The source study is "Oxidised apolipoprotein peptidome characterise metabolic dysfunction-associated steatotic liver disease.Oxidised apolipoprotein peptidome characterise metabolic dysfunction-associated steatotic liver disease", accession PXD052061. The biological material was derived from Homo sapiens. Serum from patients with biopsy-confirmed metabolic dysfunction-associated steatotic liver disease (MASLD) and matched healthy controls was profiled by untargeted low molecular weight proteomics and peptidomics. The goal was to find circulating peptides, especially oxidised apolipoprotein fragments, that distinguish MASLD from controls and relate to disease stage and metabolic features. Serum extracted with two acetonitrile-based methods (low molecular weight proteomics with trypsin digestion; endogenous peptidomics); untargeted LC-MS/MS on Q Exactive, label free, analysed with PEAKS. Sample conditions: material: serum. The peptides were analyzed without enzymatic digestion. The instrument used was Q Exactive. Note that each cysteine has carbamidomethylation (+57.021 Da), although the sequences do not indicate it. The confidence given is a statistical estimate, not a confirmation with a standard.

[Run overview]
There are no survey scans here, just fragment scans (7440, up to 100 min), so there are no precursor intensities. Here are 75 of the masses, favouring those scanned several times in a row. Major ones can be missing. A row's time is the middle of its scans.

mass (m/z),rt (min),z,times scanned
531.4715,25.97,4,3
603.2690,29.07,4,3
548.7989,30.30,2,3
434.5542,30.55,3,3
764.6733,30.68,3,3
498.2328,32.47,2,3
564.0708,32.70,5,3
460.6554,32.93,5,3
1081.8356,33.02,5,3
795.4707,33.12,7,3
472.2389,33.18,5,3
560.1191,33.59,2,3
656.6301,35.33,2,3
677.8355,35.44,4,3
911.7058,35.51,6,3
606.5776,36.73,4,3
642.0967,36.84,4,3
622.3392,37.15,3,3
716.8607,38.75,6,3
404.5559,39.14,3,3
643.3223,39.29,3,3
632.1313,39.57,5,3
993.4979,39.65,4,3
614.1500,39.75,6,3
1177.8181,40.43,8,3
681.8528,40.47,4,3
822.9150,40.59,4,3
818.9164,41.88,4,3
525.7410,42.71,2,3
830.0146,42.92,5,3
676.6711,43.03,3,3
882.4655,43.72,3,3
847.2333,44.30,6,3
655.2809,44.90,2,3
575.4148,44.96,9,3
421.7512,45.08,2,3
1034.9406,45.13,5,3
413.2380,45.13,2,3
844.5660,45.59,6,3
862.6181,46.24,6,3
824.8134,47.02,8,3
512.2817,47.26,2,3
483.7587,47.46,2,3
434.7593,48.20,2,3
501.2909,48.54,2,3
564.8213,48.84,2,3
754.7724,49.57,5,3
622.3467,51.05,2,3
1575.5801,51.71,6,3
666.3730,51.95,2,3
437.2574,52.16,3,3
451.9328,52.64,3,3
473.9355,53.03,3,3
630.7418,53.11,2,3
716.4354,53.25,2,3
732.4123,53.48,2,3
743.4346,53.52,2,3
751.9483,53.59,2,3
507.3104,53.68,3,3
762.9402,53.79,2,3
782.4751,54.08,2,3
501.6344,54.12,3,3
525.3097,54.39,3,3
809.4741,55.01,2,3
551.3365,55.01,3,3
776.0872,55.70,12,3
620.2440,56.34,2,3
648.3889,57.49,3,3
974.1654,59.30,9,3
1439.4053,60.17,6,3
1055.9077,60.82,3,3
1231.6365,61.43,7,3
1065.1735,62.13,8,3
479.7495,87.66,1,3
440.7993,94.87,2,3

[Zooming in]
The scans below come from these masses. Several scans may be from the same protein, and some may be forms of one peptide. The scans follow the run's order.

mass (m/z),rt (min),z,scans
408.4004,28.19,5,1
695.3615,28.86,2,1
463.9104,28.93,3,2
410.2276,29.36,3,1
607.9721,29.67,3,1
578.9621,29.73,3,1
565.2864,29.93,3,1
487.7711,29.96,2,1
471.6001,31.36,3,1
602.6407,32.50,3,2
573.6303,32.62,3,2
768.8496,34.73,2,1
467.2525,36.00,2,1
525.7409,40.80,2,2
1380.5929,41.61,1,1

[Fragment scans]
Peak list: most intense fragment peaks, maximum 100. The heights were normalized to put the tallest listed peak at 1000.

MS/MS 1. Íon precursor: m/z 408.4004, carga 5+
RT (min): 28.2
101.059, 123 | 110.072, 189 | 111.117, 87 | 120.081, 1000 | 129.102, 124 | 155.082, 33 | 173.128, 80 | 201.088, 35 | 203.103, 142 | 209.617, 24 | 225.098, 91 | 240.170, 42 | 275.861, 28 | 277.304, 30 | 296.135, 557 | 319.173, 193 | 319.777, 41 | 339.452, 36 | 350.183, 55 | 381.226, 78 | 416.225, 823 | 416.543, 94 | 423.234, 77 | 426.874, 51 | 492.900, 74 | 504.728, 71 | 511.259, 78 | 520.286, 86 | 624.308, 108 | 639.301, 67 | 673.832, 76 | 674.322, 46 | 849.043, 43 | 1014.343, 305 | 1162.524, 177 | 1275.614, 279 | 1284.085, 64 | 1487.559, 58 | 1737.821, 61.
Annotation: y3 = 319.173, y4 = 416.225, b9 2+ = 504.728, b11 = 1162.524, b12 = 1275.614, b13 2+ = 673.832, y6-H2O = 674.322, internal PG = 155.082, internal AE = 201.088, internal SH = 225.098, immonium H = 110.072, immonium F = 120.081
Assignment: NTKESSSHHPGIAEFPSRG
How sure: 90%
Source protein: Fibrinogen alpha chain (FGA, P02671)

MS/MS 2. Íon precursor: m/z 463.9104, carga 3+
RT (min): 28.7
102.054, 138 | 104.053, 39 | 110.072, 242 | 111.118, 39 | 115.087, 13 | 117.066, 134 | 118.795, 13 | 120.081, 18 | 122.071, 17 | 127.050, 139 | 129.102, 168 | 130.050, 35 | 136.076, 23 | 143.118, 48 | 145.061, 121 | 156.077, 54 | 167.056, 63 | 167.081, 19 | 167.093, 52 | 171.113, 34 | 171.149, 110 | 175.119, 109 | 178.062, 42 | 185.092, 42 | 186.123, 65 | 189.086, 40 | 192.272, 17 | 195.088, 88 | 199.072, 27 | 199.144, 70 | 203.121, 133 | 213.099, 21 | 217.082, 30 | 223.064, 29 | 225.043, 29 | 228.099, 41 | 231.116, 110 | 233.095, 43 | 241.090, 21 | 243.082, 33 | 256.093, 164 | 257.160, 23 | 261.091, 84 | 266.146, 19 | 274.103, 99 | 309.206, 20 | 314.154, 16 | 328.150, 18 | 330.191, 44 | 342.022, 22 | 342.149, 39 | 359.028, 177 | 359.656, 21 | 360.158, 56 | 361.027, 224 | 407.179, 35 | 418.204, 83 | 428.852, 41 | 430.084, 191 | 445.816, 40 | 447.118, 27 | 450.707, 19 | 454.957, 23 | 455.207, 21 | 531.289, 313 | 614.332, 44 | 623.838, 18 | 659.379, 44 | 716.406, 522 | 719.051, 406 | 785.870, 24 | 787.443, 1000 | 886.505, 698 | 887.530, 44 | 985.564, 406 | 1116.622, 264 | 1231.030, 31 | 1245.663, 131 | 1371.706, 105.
Annotation: y1 = 175.119, y3 = 418.204, y4 = 531.289, y4 2+ = 266.146, y5 = 659.379, y5 2+ = 330.191, y6 = 716.406, y7 = 787.443, y8 = 886.505, y10 = 1116.622, y11 = 1245.663, b2 = 145.061, b3 = 274.103, y11-H2O 2+ = 614.332, b2-H2O = 127.050, b3-H2O = 256.093, a2 = 117.066, internal VA-CO = 143.118, internal VA = 171.113, internal VV-CO = 171.149, internal GK = 186.123, internal SE-CO = 189.086, internal SE-H2O = 199.072, internal VV = 199.144, internal MV-CO = 203.121, internal SE = 217.082, internal MV = 231.116, internal EM-CO = 233.095, internal EM-H2O = 243.082, internal AGK = 257.160, internal EM = 261.091, internal EMV-H2O = 342.149, internal EMV = 360.158, immonium E = 102.054, immonium M = 104.053
Assignment: GSEMVVAGKLQDR
How sure: 99%
Source protein: Inter-alpha-trypsin inhibitor heavy chain H4 (ITIH4, Q14624)

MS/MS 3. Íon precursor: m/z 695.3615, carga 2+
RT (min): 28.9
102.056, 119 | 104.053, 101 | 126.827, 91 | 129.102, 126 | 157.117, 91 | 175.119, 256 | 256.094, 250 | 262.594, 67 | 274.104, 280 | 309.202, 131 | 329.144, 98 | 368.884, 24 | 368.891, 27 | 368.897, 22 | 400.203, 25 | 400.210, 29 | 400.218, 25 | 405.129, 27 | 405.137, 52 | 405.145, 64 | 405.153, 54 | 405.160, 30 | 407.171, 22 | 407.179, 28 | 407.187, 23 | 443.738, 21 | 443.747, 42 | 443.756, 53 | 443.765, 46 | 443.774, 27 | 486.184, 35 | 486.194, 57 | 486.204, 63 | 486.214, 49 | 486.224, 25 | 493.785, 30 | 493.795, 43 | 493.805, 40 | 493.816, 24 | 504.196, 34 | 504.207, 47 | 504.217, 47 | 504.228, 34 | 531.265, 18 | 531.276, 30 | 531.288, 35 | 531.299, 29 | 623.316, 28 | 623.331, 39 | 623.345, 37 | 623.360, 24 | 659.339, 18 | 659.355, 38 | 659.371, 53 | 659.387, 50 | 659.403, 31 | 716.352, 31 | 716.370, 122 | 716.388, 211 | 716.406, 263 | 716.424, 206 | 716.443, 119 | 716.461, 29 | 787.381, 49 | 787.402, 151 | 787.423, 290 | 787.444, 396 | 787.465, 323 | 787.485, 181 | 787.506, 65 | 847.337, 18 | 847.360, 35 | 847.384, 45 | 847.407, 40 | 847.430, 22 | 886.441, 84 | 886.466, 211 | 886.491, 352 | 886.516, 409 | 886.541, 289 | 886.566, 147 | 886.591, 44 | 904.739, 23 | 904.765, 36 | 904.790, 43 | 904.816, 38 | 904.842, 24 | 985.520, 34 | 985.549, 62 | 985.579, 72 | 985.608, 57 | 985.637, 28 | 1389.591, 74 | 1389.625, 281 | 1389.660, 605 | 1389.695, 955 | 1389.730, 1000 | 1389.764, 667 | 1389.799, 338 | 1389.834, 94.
The same neutral mass as scan 2, at another charge and at about the same time. Shared peaks include that scan's b3, y1, y4, y5, y6, y7 and y8.
Annotation: y1 = 175.119, y4 = 531.288, y5 = 659.387, y6 = 716.406, y7 = 787.444, y8 = 886.516, y8 2+ = 443.756, y9 = 985.579, y11 2+ = 623.331, b3 = 274.104, b4 = 405.145, b5 = 504.217, b3-H2O = 256.094, b5-H2O = 486.204, immonium E = 102.056, immonium M = 104.053
Assignment: GSEMVVAGKLQDR
How sure: 99%
Source protein: Inter-alpha-trypsin inhibitor heavy chain H4 (ITIH4, Q14624)

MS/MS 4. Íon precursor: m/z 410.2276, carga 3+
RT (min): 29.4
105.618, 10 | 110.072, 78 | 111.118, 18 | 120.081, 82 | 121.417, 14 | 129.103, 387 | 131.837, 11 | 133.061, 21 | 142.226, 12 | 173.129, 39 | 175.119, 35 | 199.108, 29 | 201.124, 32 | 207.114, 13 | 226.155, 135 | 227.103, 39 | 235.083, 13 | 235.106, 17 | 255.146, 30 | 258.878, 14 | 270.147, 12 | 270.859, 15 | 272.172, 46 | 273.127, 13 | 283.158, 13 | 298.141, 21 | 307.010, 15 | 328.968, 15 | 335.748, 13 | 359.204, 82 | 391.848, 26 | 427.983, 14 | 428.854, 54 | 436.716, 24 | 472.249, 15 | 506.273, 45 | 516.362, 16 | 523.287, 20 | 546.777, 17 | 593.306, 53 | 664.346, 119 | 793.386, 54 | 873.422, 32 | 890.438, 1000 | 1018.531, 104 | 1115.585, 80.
Annotation: y1 = 175.119, y2 = 272.172, y3 = 359.204, y4 = 506.273, y5 = 593.306, y6 = 664.346, y7 = 793.386, y8 = 890.438, y9 = 1018.531, y10 = 1115.585, y2-NH3 = 255.146, y8-H2O 2+ = 436.716, internal PE-CO = 199.108, internal PK = 226.155, internal PE = 227.103, internal PEA = 298.141, internal PKPEA = 523.287, immonium F = 120.081
Assignment: IPKPEASFSPR
How sure: 99%
Source protein: Inter-alpha-trypsin inhibitor heavy chain H4 (ITIH4, Q14624)

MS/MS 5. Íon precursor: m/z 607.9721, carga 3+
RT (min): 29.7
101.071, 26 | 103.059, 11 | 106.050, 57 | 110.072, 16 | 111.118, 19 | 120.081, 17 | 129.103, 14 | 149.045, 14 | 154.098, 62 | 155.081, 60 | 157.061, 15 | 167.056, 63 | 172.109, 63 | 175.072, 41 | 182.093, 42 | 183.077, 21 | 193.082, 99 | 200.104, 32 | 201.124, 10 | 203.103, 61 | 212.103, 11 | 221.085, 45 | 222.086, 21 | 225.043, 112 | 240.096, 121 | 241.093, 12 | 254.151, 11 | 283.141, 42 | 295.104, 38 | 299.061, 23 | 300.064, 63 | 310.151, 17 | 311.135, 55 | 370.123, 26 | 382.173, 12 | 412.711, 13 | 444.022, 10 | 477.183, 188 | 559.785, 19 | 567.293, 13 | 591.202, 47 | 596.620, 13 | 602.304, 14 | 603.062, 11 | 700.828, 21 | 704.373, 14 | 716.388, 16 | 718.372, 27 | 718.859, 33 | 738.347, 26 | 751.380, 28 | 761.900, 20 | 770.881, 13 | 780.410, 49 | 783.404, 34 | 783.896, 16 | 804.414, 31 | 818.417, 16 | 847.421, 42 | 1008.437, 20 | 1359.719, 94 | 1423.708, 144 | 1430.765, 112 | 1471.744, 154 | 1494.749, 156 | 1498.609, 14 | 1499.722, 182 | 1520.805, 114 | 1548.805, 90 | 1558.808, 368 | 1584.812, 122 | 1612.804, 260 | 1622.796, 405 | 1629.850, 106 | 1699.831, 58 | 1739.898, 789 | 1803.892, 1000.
Annotation: y1 = 106.050, y2 = 193.082, y13 = 1423.708, y14 = 1494.749, y15 2+ = 783.404, y16 = 1622.796, y17 2+ = 847.421, b2 = 200.104, b16 = 1629.850, y2-H2O = 175.072, y13-CH4SO = 1359.719, y16-CH4SO = 1558.808, b2-H2O = 182.093, b2-NH3 = 183.077, b3-NH3 = 240.096, b4-H2O = 310.151, b4-NH3 = 311.135, b5-NH3 = 382.173, b14-NH3 2+ = 700.828, b15-NH3 = 1499.722, b16-NH3 = 1612.804, b17-NH3 = 1699.831, a1 = 101.071, a2 = 172.109, parent-NH3 3+ = 602.304, internal PGV = 254.151, immonium F = 120.081
Assignment: QAGAAGSRM[Oxidation]NFRPGVLSS
How sure: 85%
Source protein: Inter-alpha-trypsin inhibitor heavy chain H4 (ITIH4, Q14624)

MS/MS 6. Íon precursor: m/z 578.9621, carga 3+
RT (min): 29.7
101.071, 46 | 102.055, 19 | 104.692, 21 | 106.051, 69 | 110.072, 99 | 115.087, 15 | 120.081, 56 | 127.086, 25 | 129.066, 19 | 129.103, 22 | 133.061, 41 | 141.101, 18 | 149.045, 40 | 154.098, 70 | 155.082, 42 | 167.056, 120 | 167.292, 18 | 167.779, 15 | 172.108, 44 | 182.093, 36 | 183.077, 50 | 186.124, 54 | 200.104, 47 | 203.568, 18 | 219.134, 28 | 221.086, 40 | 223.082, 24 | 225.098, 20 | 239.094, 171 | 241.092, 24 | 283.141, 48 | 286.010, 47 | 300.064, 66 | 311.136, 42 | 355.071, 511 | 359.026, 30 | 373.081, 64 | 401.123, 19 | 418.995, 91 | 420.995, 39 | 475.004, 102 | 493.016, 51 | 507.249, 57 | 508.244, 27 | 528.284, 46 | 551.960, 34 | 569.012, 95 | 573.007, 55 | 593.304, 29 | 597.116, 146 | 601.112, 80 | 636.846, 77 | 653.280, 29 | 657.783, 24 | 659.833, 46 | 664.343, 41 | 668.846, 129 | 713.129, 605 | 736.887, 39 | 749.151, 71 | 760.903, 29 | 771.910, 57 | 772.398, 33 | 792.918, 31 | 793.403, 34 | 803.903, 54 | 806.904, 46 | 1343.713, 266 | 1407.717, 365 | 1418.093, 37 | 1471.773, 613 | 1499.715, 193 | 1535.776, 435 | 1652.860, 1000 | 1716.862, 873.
Compared with scan 5, the neutral mass is about 87.03 Da lighter. Shared peaks include that scan's b2 and y1. Moved by the same mass, divided by the ion's charge: that scan's y14 to 1407.717 (y13 here), y16 to 1535.776 (y15 here), y17 2+ to 803.903 (y16 2+ here).
Annotation: y1 = 106.051, y2 = 219.134, y12 2+ = 668.846, y13 = 1407.717, y15 = 1535.776, y16 2+ = 803.903, b2 = 200.104, y12-CH4SO 2+ = 636.846, y12-H2O 2+ = 659.833, y13-CH4SO = 1343.713, y15-CH4SO = 1471.773, y16-CH4SO 2+ = 771.910, b2-H2O = 182.093, b2-NH3 = 183.077, b4-NH3 = 311.136, b15-NH3 = 1499.715, b16-NH3 2+ = 806.904, a1 = 101.071, a2 = 172.108, immonium F = 120.081
Assignment: QAGAAGSRM[Oxidation]NFRPGVLS
How sure: 90%
Source protein: Inter-alpha-trypsin inhibitor heavy chain H4 (ITIH4, Q14624)

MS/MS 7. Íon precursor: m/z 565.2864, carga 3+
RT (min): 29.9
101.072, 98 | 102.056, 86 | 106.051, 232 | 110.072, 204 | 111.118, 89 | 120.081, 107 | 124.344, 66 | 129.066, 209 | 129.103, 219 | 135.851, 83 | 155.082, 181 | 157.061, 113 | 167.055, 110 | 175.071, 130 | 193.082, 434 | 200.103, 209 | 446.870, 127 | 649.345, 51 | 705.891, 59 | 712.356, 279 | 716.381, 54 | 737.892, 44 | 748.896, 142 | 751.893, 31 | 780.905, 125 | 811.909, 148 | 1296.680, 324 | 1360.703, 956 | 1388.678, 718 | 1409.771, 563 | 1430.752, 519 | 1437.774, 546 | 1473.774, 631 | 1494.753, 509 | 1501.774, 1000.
Against scan 5, this peptide measures about 128.06 Da lighter. Shared peaks include scan 5's y1, y2 and y14. Shifted by that mass: scan 5's b16 to 1501.774 (b15 here).
Annotation: y1 = 106.051, y2 = 193.082, y13 2+ = 712.356, y14 = 1494.753, y16 2+ = 811.909, b2 = 129.066, b3 = 200.103, b14 = 1388.678, b15 = 1501.774, y2-H2O = 175.071, y14-CH4SO = 1430.752, b15-CH4SO = 1437.774, a2 = 101.072, a14 = 1360.703, a15 = 1473.774, internal PG = 155.082, immonium F = 120.081
Assignment: AGAAGSRM[Oxidation]NFRPGVLSS
How sure: 85%
Source protein: Inter-alpha-trypsin inhibitor heavy chain H4 (ITIH4, Q14624)

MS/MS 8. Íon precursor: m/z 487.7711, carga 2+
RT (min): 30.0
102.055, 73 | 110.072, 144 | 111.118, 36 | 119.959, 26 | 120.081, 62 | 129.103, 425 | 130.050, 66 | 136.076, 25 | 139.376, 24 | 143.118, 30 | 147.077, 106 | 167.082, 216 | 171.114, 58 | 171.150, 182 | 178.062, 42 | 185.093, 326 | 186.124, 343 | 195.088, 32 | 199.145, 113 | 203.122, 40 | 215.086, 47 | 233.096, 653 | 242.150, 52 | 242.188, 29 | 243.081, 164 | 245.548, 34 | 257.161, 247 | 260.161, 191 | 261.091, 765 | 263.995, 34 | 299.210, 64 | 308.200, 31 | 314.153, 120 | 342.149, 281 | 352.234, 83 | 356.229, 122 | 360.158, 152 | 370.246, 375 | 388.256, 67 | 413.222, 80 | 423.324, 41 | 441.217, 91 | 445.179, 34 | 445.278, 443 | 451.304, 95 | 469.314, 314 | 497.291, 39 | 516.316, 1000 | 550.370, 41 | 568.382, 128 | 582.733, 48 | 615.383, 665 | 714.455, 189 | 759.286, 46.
Annotation: y1 = 147.077, y2 = 260.161, y3 = 388.256, y4 = 445.278, y5 = 516.316, y6 = 615.383, y6 2+ = 308.200, y7 = 714.455, b2 = 261.091, b3 = 360.158, y1-NH3 = 130.050, y2-H2O = 242.150, y3-H2O = 370.246, b2-H2O = 243.081, b3-H2O = 342.149, b4-H2O = 441.217, a1 = 102.055, a2 = 233.096, internal VA-CO = 143.118, internal VA = 171.114, internal VV-CO = 171.150, internal GK = 186.124, internal VV = 199.145, internal KL = 242.188, internal AGK = 257.161, internal GKL = 299.210, internal VAGK = 356.229
Assignment: EMVVAGKLQ
How sure: 99%
Source protein: Inter-alpha-trypsin inhibitor heavy chain H4 (ITIH4, Q14624)

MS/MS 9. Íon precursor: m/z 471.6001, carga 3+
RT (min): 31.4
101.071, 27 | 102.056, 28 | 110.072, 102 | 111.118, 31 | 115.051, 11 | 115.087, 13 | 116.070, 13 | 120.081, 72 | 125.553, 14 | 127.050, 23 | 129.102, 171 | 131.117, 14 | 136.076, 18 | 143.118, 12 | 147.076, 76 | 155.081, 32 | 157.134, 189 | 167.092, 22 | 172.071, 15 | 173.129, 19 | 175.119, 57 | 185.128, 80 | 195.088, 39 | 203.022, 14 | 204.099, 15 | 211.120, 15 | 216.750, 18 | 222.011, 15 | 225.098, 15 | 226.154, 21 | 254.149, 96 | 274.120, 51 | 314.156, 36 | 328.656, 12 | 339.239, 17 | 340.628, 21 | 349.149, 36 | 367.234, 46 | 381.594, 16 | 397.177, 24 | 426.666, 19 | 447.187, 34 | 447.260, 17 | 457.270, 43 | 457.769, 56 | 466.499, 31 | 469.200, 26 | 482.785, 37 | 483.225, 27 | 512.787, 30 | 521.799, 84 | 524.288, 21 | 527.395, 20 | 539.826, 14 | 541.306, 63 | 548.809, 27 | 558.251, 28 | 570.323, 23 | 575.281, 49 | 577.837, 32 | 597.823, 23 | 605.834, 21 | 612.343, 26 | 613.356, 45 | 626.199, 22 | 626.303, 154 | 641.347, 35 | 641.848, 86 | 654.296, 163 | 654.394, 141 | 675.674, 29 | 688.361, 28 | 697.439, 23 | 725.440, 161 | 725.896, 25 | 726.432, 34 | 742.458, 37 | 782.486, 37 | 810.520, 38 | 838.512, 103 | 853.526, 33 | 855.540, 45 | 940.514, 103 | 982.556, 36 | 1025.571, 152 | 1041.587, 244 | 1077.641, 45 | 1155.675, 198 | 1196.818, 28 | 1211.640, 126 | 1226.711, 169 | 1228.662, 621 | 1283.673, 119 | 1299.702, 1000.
Annotation: y2 = 147.076, y3 = 204.099, y5 = 447.187, y6 = 575.281, y7 = 688.361, y12 = 1228.662, y13 = 1299.702, b2 = 185.128, b6 = 654.394, b7 = 725.440, b8 = 838.512, y6-NH3 = 558.251, y12-NH3 = 1211.640, y12-H2O 2+ = 605.834, y13-H2O 2+ = 641.347, y13-NH3 2+ = 641.848, b10-H2O = 1077.641, b10-NH3 2+ = 539.826, a2 = 157.134, a7 = 697.439, a8 = 810.520, internal GG = 115.051, internal NG = 172.071, immonium E = 102.056
Assignment: LAARLEALKENGGA
How sure: 98%
Source protein: Apolipoprotein A-I (APOA1, P02647)

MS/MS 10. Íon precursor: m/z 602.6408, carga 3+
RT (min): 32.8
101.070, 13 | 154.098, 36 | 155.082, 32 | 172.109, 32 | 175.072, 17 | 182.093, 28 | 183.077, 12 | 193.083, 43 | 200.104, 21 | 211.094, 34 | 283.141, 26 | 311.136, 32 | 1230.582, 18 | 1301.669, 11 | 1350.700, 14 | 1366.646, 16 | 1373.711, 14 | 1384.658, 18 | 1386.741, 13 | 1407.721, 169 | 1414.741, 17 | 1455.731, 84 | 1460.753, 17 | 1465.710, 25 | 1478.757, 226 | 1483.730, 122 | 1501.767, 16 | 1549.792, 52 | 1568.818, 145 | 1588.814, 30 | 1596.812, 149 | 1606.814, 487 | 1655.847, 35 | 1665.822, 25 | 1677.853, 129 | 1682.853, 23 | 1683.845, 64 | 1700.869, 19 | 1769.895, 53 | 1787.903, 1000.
Relative to scan 5, the neutral mass is about 15.99 Da lighter. Shared peaks include that scan's b2 and y2. Moved by the same mass: that scan's y13 to 1407.721, y14 to 1478.757, y16 to 1606.814.
Annotation: y2 = 193.083, y12 = 1350.700, y13 = 1407.721, y14 = 1478.757, y15 = 1549.792, y16 = 1606.814, y17 = 1677.853, b2 = 200.104, b17 = 1700.869, y2-H2O = 175.072, y14-H2O = 1460.753, y16-H2O = 1588.814, b2-H2O = 182.093, b2-NH3 = 183.077, b4-NH3 = 311.136, b12-NH3 = 1230.582, b14-NH3 = 1384.658, b15-NH3 = 1483.730, b16-NH3 = 1596.812, b17-H2O = 1682.853, b17-NH3 = 1683.845, a1 = 101.070, a2 = 172.109, internal PG = 155.082
Assignment: QAGAAGSRMNFRPGVLSS
How sure: 90%
Source protein: Inter-alpha-trypsin inhibitor heavy chain H4 (ITIH4, Q14624)

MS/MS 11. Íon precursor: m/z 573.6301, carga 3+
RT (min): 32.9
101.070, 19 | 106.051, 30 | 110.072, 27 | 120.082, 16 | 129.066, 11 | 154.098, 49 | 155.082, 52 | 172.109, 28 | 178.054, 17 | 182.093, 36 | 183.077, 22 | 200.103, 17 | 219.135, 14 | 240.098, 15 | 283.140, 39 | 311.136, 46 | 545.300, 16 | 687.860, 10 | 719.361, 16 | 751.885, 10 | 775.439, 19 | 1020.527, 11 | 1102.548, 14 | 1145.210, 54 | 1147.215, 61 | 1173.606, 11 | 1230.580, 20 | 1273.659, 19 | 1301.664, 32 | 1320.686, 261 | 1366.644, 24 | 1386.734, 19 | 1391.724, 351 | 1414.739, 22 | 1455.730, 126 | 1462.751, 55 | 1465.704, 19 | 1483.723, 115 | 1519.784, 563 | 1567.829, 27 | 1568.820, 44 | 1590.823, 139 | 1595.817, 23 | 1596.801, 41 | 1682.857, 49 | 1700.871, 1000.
Compared with scan 6, this peptide measures about 16.00 Da lighter. Recurring here: that scan's b2, y1 and y2. Moved by the same mass: scan 6's y13 to 1391.724, y15 to 1519.784.
Annotation: y1 = 106.051, y2 = 219.135, y7 = 775.439, y9 = 1020.527, y12 = 1320.686, y13 = 1391.724, y14 = 1462.751, y15 = 1519.784, y16 = 1590.823, b2 = 200.103, y13-NH3 2+ = 687.860, y15-NH3 2+ = 751.885, b2-H2O = 182.093, b2-NH3 = 183.077, b3-NH3 = 240.098, b4-NH3 = 311.136, b12-NH3 = 1230.580, b15-NH3 = 1483.723, b16-H2O = 1595.817, b16-NH3 = 1596.801, a1 = 101.070, a2 = 172.109, internal AG = 129.066, internal PG = 155.082, immonium F = 120.082
Assignment: QAGAAGSRMNFRPGVLS
How sure: 99%
Source protein: Inter-alpha-trypsin inhibitor heavy chain H4 (ITIH4, Q14624)

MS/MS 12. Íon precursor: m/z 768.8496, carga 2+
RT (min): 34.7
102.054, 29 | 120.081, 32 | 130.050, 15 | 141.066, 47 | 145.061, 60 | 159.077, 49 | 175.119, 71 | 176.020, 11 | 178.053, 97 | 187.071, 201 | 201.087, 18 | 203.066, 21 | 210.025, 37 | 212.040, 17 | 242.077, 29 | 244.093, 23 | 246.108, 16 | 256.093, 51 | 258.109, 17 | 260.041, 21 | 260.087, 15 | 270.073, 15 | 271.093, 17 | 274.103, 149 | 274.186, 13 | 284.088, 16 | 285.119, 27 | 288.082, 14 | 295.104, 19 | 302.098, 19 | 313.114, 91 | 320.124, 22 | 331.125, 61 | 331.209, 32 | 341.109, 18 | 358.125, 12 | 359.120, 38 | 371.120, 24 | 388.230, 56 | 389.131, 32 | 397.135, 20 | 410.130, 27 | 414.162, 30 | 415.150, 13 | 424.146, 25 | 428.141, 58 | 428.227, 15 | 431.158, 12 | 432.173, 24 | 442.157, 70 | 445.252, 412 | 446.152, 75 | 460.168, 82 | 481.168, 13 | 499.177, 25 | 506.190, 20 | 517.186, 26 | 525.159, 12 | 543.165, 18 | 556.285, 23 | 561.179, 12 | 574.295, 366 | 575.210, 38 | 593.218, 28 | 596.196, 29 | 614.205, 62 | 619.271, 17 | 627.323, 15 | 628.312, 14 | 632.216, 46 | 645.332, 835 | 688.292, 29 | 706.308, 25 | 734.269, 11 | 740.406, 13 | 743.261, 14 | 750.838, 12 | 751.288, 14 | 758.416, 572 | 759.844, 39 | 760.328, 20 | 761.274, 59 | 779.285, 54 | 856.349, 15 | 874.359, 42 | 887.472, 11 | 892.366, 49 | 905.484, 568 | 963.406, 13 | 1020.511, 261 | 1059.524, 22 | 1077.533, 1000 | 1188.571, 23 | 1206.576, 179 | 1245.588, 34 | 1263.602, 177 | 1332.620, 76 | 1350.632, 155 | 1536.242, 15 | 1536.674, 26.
Annotation: y1 = 175.119, y2 = 274.186, y3 = 331.209, y4 = 388.230, y5 = 445.252, y6 = 574.295, y7 = 645.332, y8 = 758.416, y9 = 905.484, y10 = 1020.511, y11 = 1077.533, y12 = 1206.576, y13 = 1263.602, y14 = 1350.632, b2 = 187.071, b3 = 274.103, b4 = 331.125, b5 = 460.168, b6 = 517.186, b7 = 632.216, b8 = 779.285, b9 = 892.366, b10 = 963.406, y5-NH3 = 428.227, y6-H2O = 556.285, y7-H2O = 627.323, y8-H2O = 740.406, y9-H2O = 887.472, y11-H2O = 1059.524, y12-H2O = 1188.571, y13-H2O = 1245.588, y14-H2O = 1332.620, b3-H2O = 256.093, b4-H2O = 313.114, b5-H2O = 442.157, b6-H2O = 499.177, b7-H2O = 614.205, b8-H2O = 761.274, b9-H2O = 874.359, a2 = 159.077, a3 = 246.108, a5 = 432.173, a8 = 751.288, parent-H2O 2+ = 759.844, internal SG = 145.061, internal AE = 201.087, internal DS = 203.066, internal DSG-H2O = 242.077, internal GEG = 244.093, internal AEG = 258.109, internal DSG = 260.087, internal EGD-H2O = 284.088, internal EGD = 302.098, internal GDF = 320.124, internal GEGD = 359.120, internal DSGE = 389.131, immonium E = 102.054, immonium F = 120.081
Assignment: ADSGEGDFLAEGGGVR
How sure: 99%
Source protein: Fibrinogen alpha chain (FGA, P02671)

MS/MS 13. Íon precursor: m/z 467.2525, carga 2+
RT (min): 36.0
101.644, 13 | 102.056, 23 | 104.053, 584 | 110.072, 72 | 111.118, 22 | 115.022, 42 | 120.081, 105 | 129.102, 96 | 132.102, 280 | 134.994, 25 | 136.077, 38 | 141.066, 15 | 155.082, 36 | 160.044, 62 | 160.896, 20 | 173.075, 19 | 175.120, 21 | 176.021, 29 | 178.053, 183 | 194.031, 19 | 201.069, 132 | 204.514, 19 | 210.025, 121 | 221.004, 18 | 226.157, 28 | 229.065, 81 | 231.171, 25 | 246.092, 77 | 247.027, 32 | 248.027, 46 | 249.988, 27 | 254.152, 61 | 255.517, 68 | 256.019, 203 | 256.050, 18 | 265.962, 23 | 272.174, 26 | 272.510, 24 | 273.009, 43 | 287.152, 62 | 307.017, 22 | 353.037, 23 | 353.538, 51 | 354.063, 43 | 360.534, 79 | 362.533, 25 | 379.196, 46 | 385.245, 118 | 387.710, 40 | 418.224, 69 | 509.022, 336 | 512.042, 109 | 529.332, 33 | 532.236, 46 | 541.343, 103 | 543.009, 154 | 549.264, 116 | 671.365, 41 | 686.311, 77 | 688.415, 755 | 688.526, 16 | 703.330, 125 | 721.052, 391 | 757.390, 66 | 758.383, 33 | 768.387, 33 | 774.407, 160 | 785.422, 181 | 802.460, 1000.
Annotation: y1 = 132.102, y2 = 231.171, y4 = 385.245, y5 = 541.343, y6 = 688.415, y7 = 802.460, b2 = 246.092, b4 = 549.264, b6 = 703.330, y7-NH3 = 785.422, b2-NH3 = 229.065, b4-NH3 = 532.236, b6-NH3 = 686.311, internal PG = 155.082, internal PGV = 254.152, immonium M = 104.053, immonium F = 120.081
Assignment: MNFRPGVL
How sure: 95%
Source protein: Inter-alpha-trypsin inhibitor heavy chain H4 (ITIH4, Q14624)

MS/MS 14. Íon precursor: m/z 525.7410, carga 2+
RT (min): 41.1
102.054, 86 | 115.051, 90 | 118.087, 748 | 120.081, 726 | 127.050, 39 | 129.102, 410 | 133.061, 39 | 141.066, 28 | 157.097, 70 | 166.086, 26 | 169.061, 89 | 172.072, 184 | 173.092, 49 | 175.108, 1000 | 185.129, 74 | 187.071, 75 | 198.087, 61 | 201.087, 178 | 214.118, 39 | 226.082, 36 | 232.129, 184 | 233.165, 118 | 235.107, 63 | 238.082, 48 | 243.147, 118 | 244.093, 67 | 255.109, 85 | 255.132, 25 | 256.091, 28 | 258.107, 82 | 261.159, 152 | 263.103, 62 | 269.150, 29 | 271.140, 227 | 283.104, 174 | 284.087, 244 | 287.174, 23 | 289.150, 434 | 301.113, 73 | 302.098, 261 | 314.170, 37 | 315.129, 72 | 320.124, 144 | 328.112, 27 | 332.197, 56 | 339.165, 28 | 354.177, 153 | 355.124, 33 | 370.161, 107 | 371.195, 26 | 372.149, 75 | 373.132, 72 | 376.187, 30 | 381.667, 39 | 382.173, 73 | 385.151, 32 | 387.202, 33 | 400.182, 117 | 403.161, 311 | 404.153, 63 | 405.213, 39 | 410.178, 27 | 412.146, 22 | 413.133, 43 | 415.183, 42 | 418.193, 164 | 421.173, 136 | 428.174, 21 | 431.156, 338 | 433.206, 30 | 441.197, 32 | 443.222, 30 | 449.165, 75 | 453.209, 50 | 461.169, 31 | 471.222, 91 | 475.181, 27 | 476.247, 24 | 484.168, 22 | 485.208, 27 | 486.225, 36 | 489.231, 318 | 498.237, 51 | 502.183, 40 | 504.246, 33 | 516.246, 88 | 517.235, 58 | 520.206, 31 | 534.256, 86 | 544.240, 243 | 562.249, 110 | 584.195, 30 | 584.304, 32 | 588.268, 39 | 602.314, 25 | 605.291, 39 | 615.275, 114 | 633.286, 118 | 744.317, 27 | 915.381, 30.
Annotation: y1 = 118.087, y2 = 175.108, y3 = 232.129, y4 = 289.150, y5 = 418.193, y6 = 489.231, y7 = 602.314, b2 = 187.071, b3 = 302.098, b4 = 449.165, b5 = 562.249, b6 = 633.286, y2-H2O = 157.097, y3-H2O = 214.118, y4-H2O = 271.140, y5-H2O = 400.182, y6-H2O = 471.222, y7-H2O = 584.304, b2-H2O = 169.061, b3-H2O = 284.087, b4-H2O = 431.156, b5-H2O = 544.240, b6-H2O = 615.275, b7-H2O = 744.317, b10-H2O = 915.381, a1 = 102.054, a4 = 421.173, a5 = 534.256, a6 = 605.291, internal GG = 115.051, internal GGG = 172.072, internal AE-CO = 173.092, internal LA = 185.129, internal AE = 201.087, internal EGG-H2O = 226.082, internal FL-CO = 233.165, internal DF-CO = 235.107, internal EGG = 244.093, internal AEG = 258.107, internal FL = 261.159, internal DF = 263.103, internal EGGG = 301.113, internal LAE = 314.170, internal AEGG = 315.129, internal GDF = 320.124, internal FLA = 332.197, internal DFL = 376.187, internal GDFL = 433.206, immonium F = 120.081
Assignment: EGDFLAEGGGV
How sure: 99%
Source protein: Fibrinogen alpha chain (FGA, P02671)

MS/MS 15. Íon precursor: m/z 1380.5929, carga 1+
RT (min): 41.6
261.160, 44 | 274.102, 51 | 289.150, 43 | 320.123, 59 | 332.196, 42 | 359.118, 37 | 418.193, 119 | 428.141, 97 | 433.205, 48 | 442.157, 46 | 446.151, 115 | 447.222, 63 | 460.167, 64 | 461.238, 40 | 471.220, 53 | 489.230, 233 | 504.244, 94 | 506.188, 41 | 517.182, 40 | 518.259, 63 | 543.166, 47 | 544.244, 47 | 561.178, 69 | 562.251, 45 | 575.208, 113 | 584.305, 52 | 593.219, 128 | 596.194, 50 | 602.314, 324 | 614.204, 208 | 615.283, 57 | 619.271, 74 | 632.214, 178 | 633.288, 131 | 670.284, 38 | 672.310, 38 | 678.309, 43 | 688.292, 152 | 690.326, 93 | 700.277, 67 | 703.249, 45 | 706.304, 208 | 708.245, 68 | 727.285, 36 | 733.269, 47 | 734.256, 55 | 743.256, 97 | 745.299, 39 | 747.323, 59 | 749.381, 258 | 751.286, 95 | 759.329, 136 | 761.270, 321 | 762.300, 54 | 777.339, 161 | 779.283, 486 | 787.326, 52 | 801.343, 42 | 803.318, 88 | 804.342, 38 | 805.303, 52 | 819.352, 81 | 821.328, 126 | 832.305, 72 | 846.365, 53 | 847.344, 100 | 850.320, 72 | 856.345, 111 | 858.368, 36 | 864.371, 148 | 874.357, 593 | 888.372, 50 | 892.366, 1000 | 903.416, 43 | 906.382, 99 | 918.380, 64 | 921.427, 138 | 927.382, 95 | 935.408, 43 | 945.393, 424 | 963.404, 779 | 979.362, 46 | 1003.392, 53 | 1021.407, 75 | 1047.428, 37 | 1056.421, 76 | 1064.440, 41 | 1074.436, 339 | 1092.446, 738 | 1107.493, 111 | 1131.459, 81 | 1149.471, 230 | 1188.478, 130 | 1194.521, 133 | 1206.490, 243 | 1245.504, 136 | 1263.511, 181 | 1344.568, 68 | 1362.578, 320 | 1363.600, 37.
Relative to scan 12, the neutral mass is about 156.10 Da lighter. Recurring here: that scan's b3, b5, b7, b8, b9 and b10. Shifted by that mass: that scan's y5 to 289.150 (y4 here), y6 to 418.193 (y5 here), y7 to 489.230 (y6 here), y8 to 602.314 (y7 here), y9 to 749.381 (y8 here).
Annotation: y4 = 289.150, y5 = 418.193, y6 = 489.230, y7 = 602.314, y8 = 749.381, y10 = 921.427, y12 = 1107.493, y13 = 1194.521, b3 = 274.102, b5 = 460.167, b7 = 632.214, b8 = 779.283, b9 = 892.366, b10 = 963.404, b11 = 1092.446, b12 = 1149.471, b13 = 1206.490, b14 = 1263.511, y7-H2O = 584.305, y10-H2O = 903.416, b7-H2O = 614.204, b8-H2O = 761.270, b9-H2O = 874.357, b10-H2O = 945.393, b11-H2O = 1074.436, b12-H2O = 1131.459, b13-H2O = 1188.478, b14-H2O = 1245.504, a8 = 751.286, a9 = 864.371, a10 = 935.408, parent-H2O = 1362.578, internal FL = 261.160, internal GDF = 320.123, internal FLA = 332.196, internal GEGD = 359.118, internal GDFL = 433.205, internal DFLA = 447.222, internal FLAE = 461.238
Assignment: ADSGEGDFLAEGGGV
How sure: 99%
Source protein: Fibrinogen alpha chain (FGA, P02671)

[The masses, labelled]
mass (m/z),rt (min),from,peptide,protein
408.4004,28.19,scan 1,NTKESSSHHPGIAEFPSRG,FGA
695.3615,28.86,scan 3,GSEMVVAGKLQDR,ITIH4
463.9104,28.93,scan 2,GSEMVVAGKLQDR,ITIH4
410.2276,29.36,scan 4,IPKPEASFSPR,ITIH4
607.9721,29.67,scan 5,QAGAAGSRM[Oxidation]NFRPGVLSS,ITIH4
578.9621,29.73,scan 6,QAGAAGSRM[Oxidation]NFRPGVLS,ITIH4
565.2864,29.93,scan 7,AGAAGSRM[Oxidation]NFRPGVLSS,ITIH4
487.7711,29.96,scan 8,EMVVAGKLQ,ITIH4
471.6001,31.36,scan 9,LAARLEALKENGGA,APOA1
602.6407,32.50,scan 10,QAGAAGSRMNFRPGVLSS,ITIH4
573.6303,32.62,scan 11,QAGAAGSRMNFRPGVLS,ITIH4
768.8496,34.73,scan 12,ADSGEGDFLAEGGGVR,FGA
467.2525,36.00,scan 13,MNFRPGVL,ITIH4
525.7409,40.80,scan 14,EGDFLAEGGGV,FGA
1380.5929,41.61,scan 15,ADSGEGDFLAEGGGV,FGA

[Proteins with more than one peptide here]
- Scans 1, 12, 14 and 15: 4 peptides of Fibrinogen alpha chain (FGA, P02671). These scans cover residues 20-35 and 556-574 of its 866 residues.
- Scans 2, 3, 4, 5, 6, 7, 8, 10, 11 and 13: 7 peptides of Inter-alpha-trypsin inhibitor heavy chain H4 (ITIH4, Q14624). These scans cover residues 488-500, 634-644 and 650-667 of its 930 residues.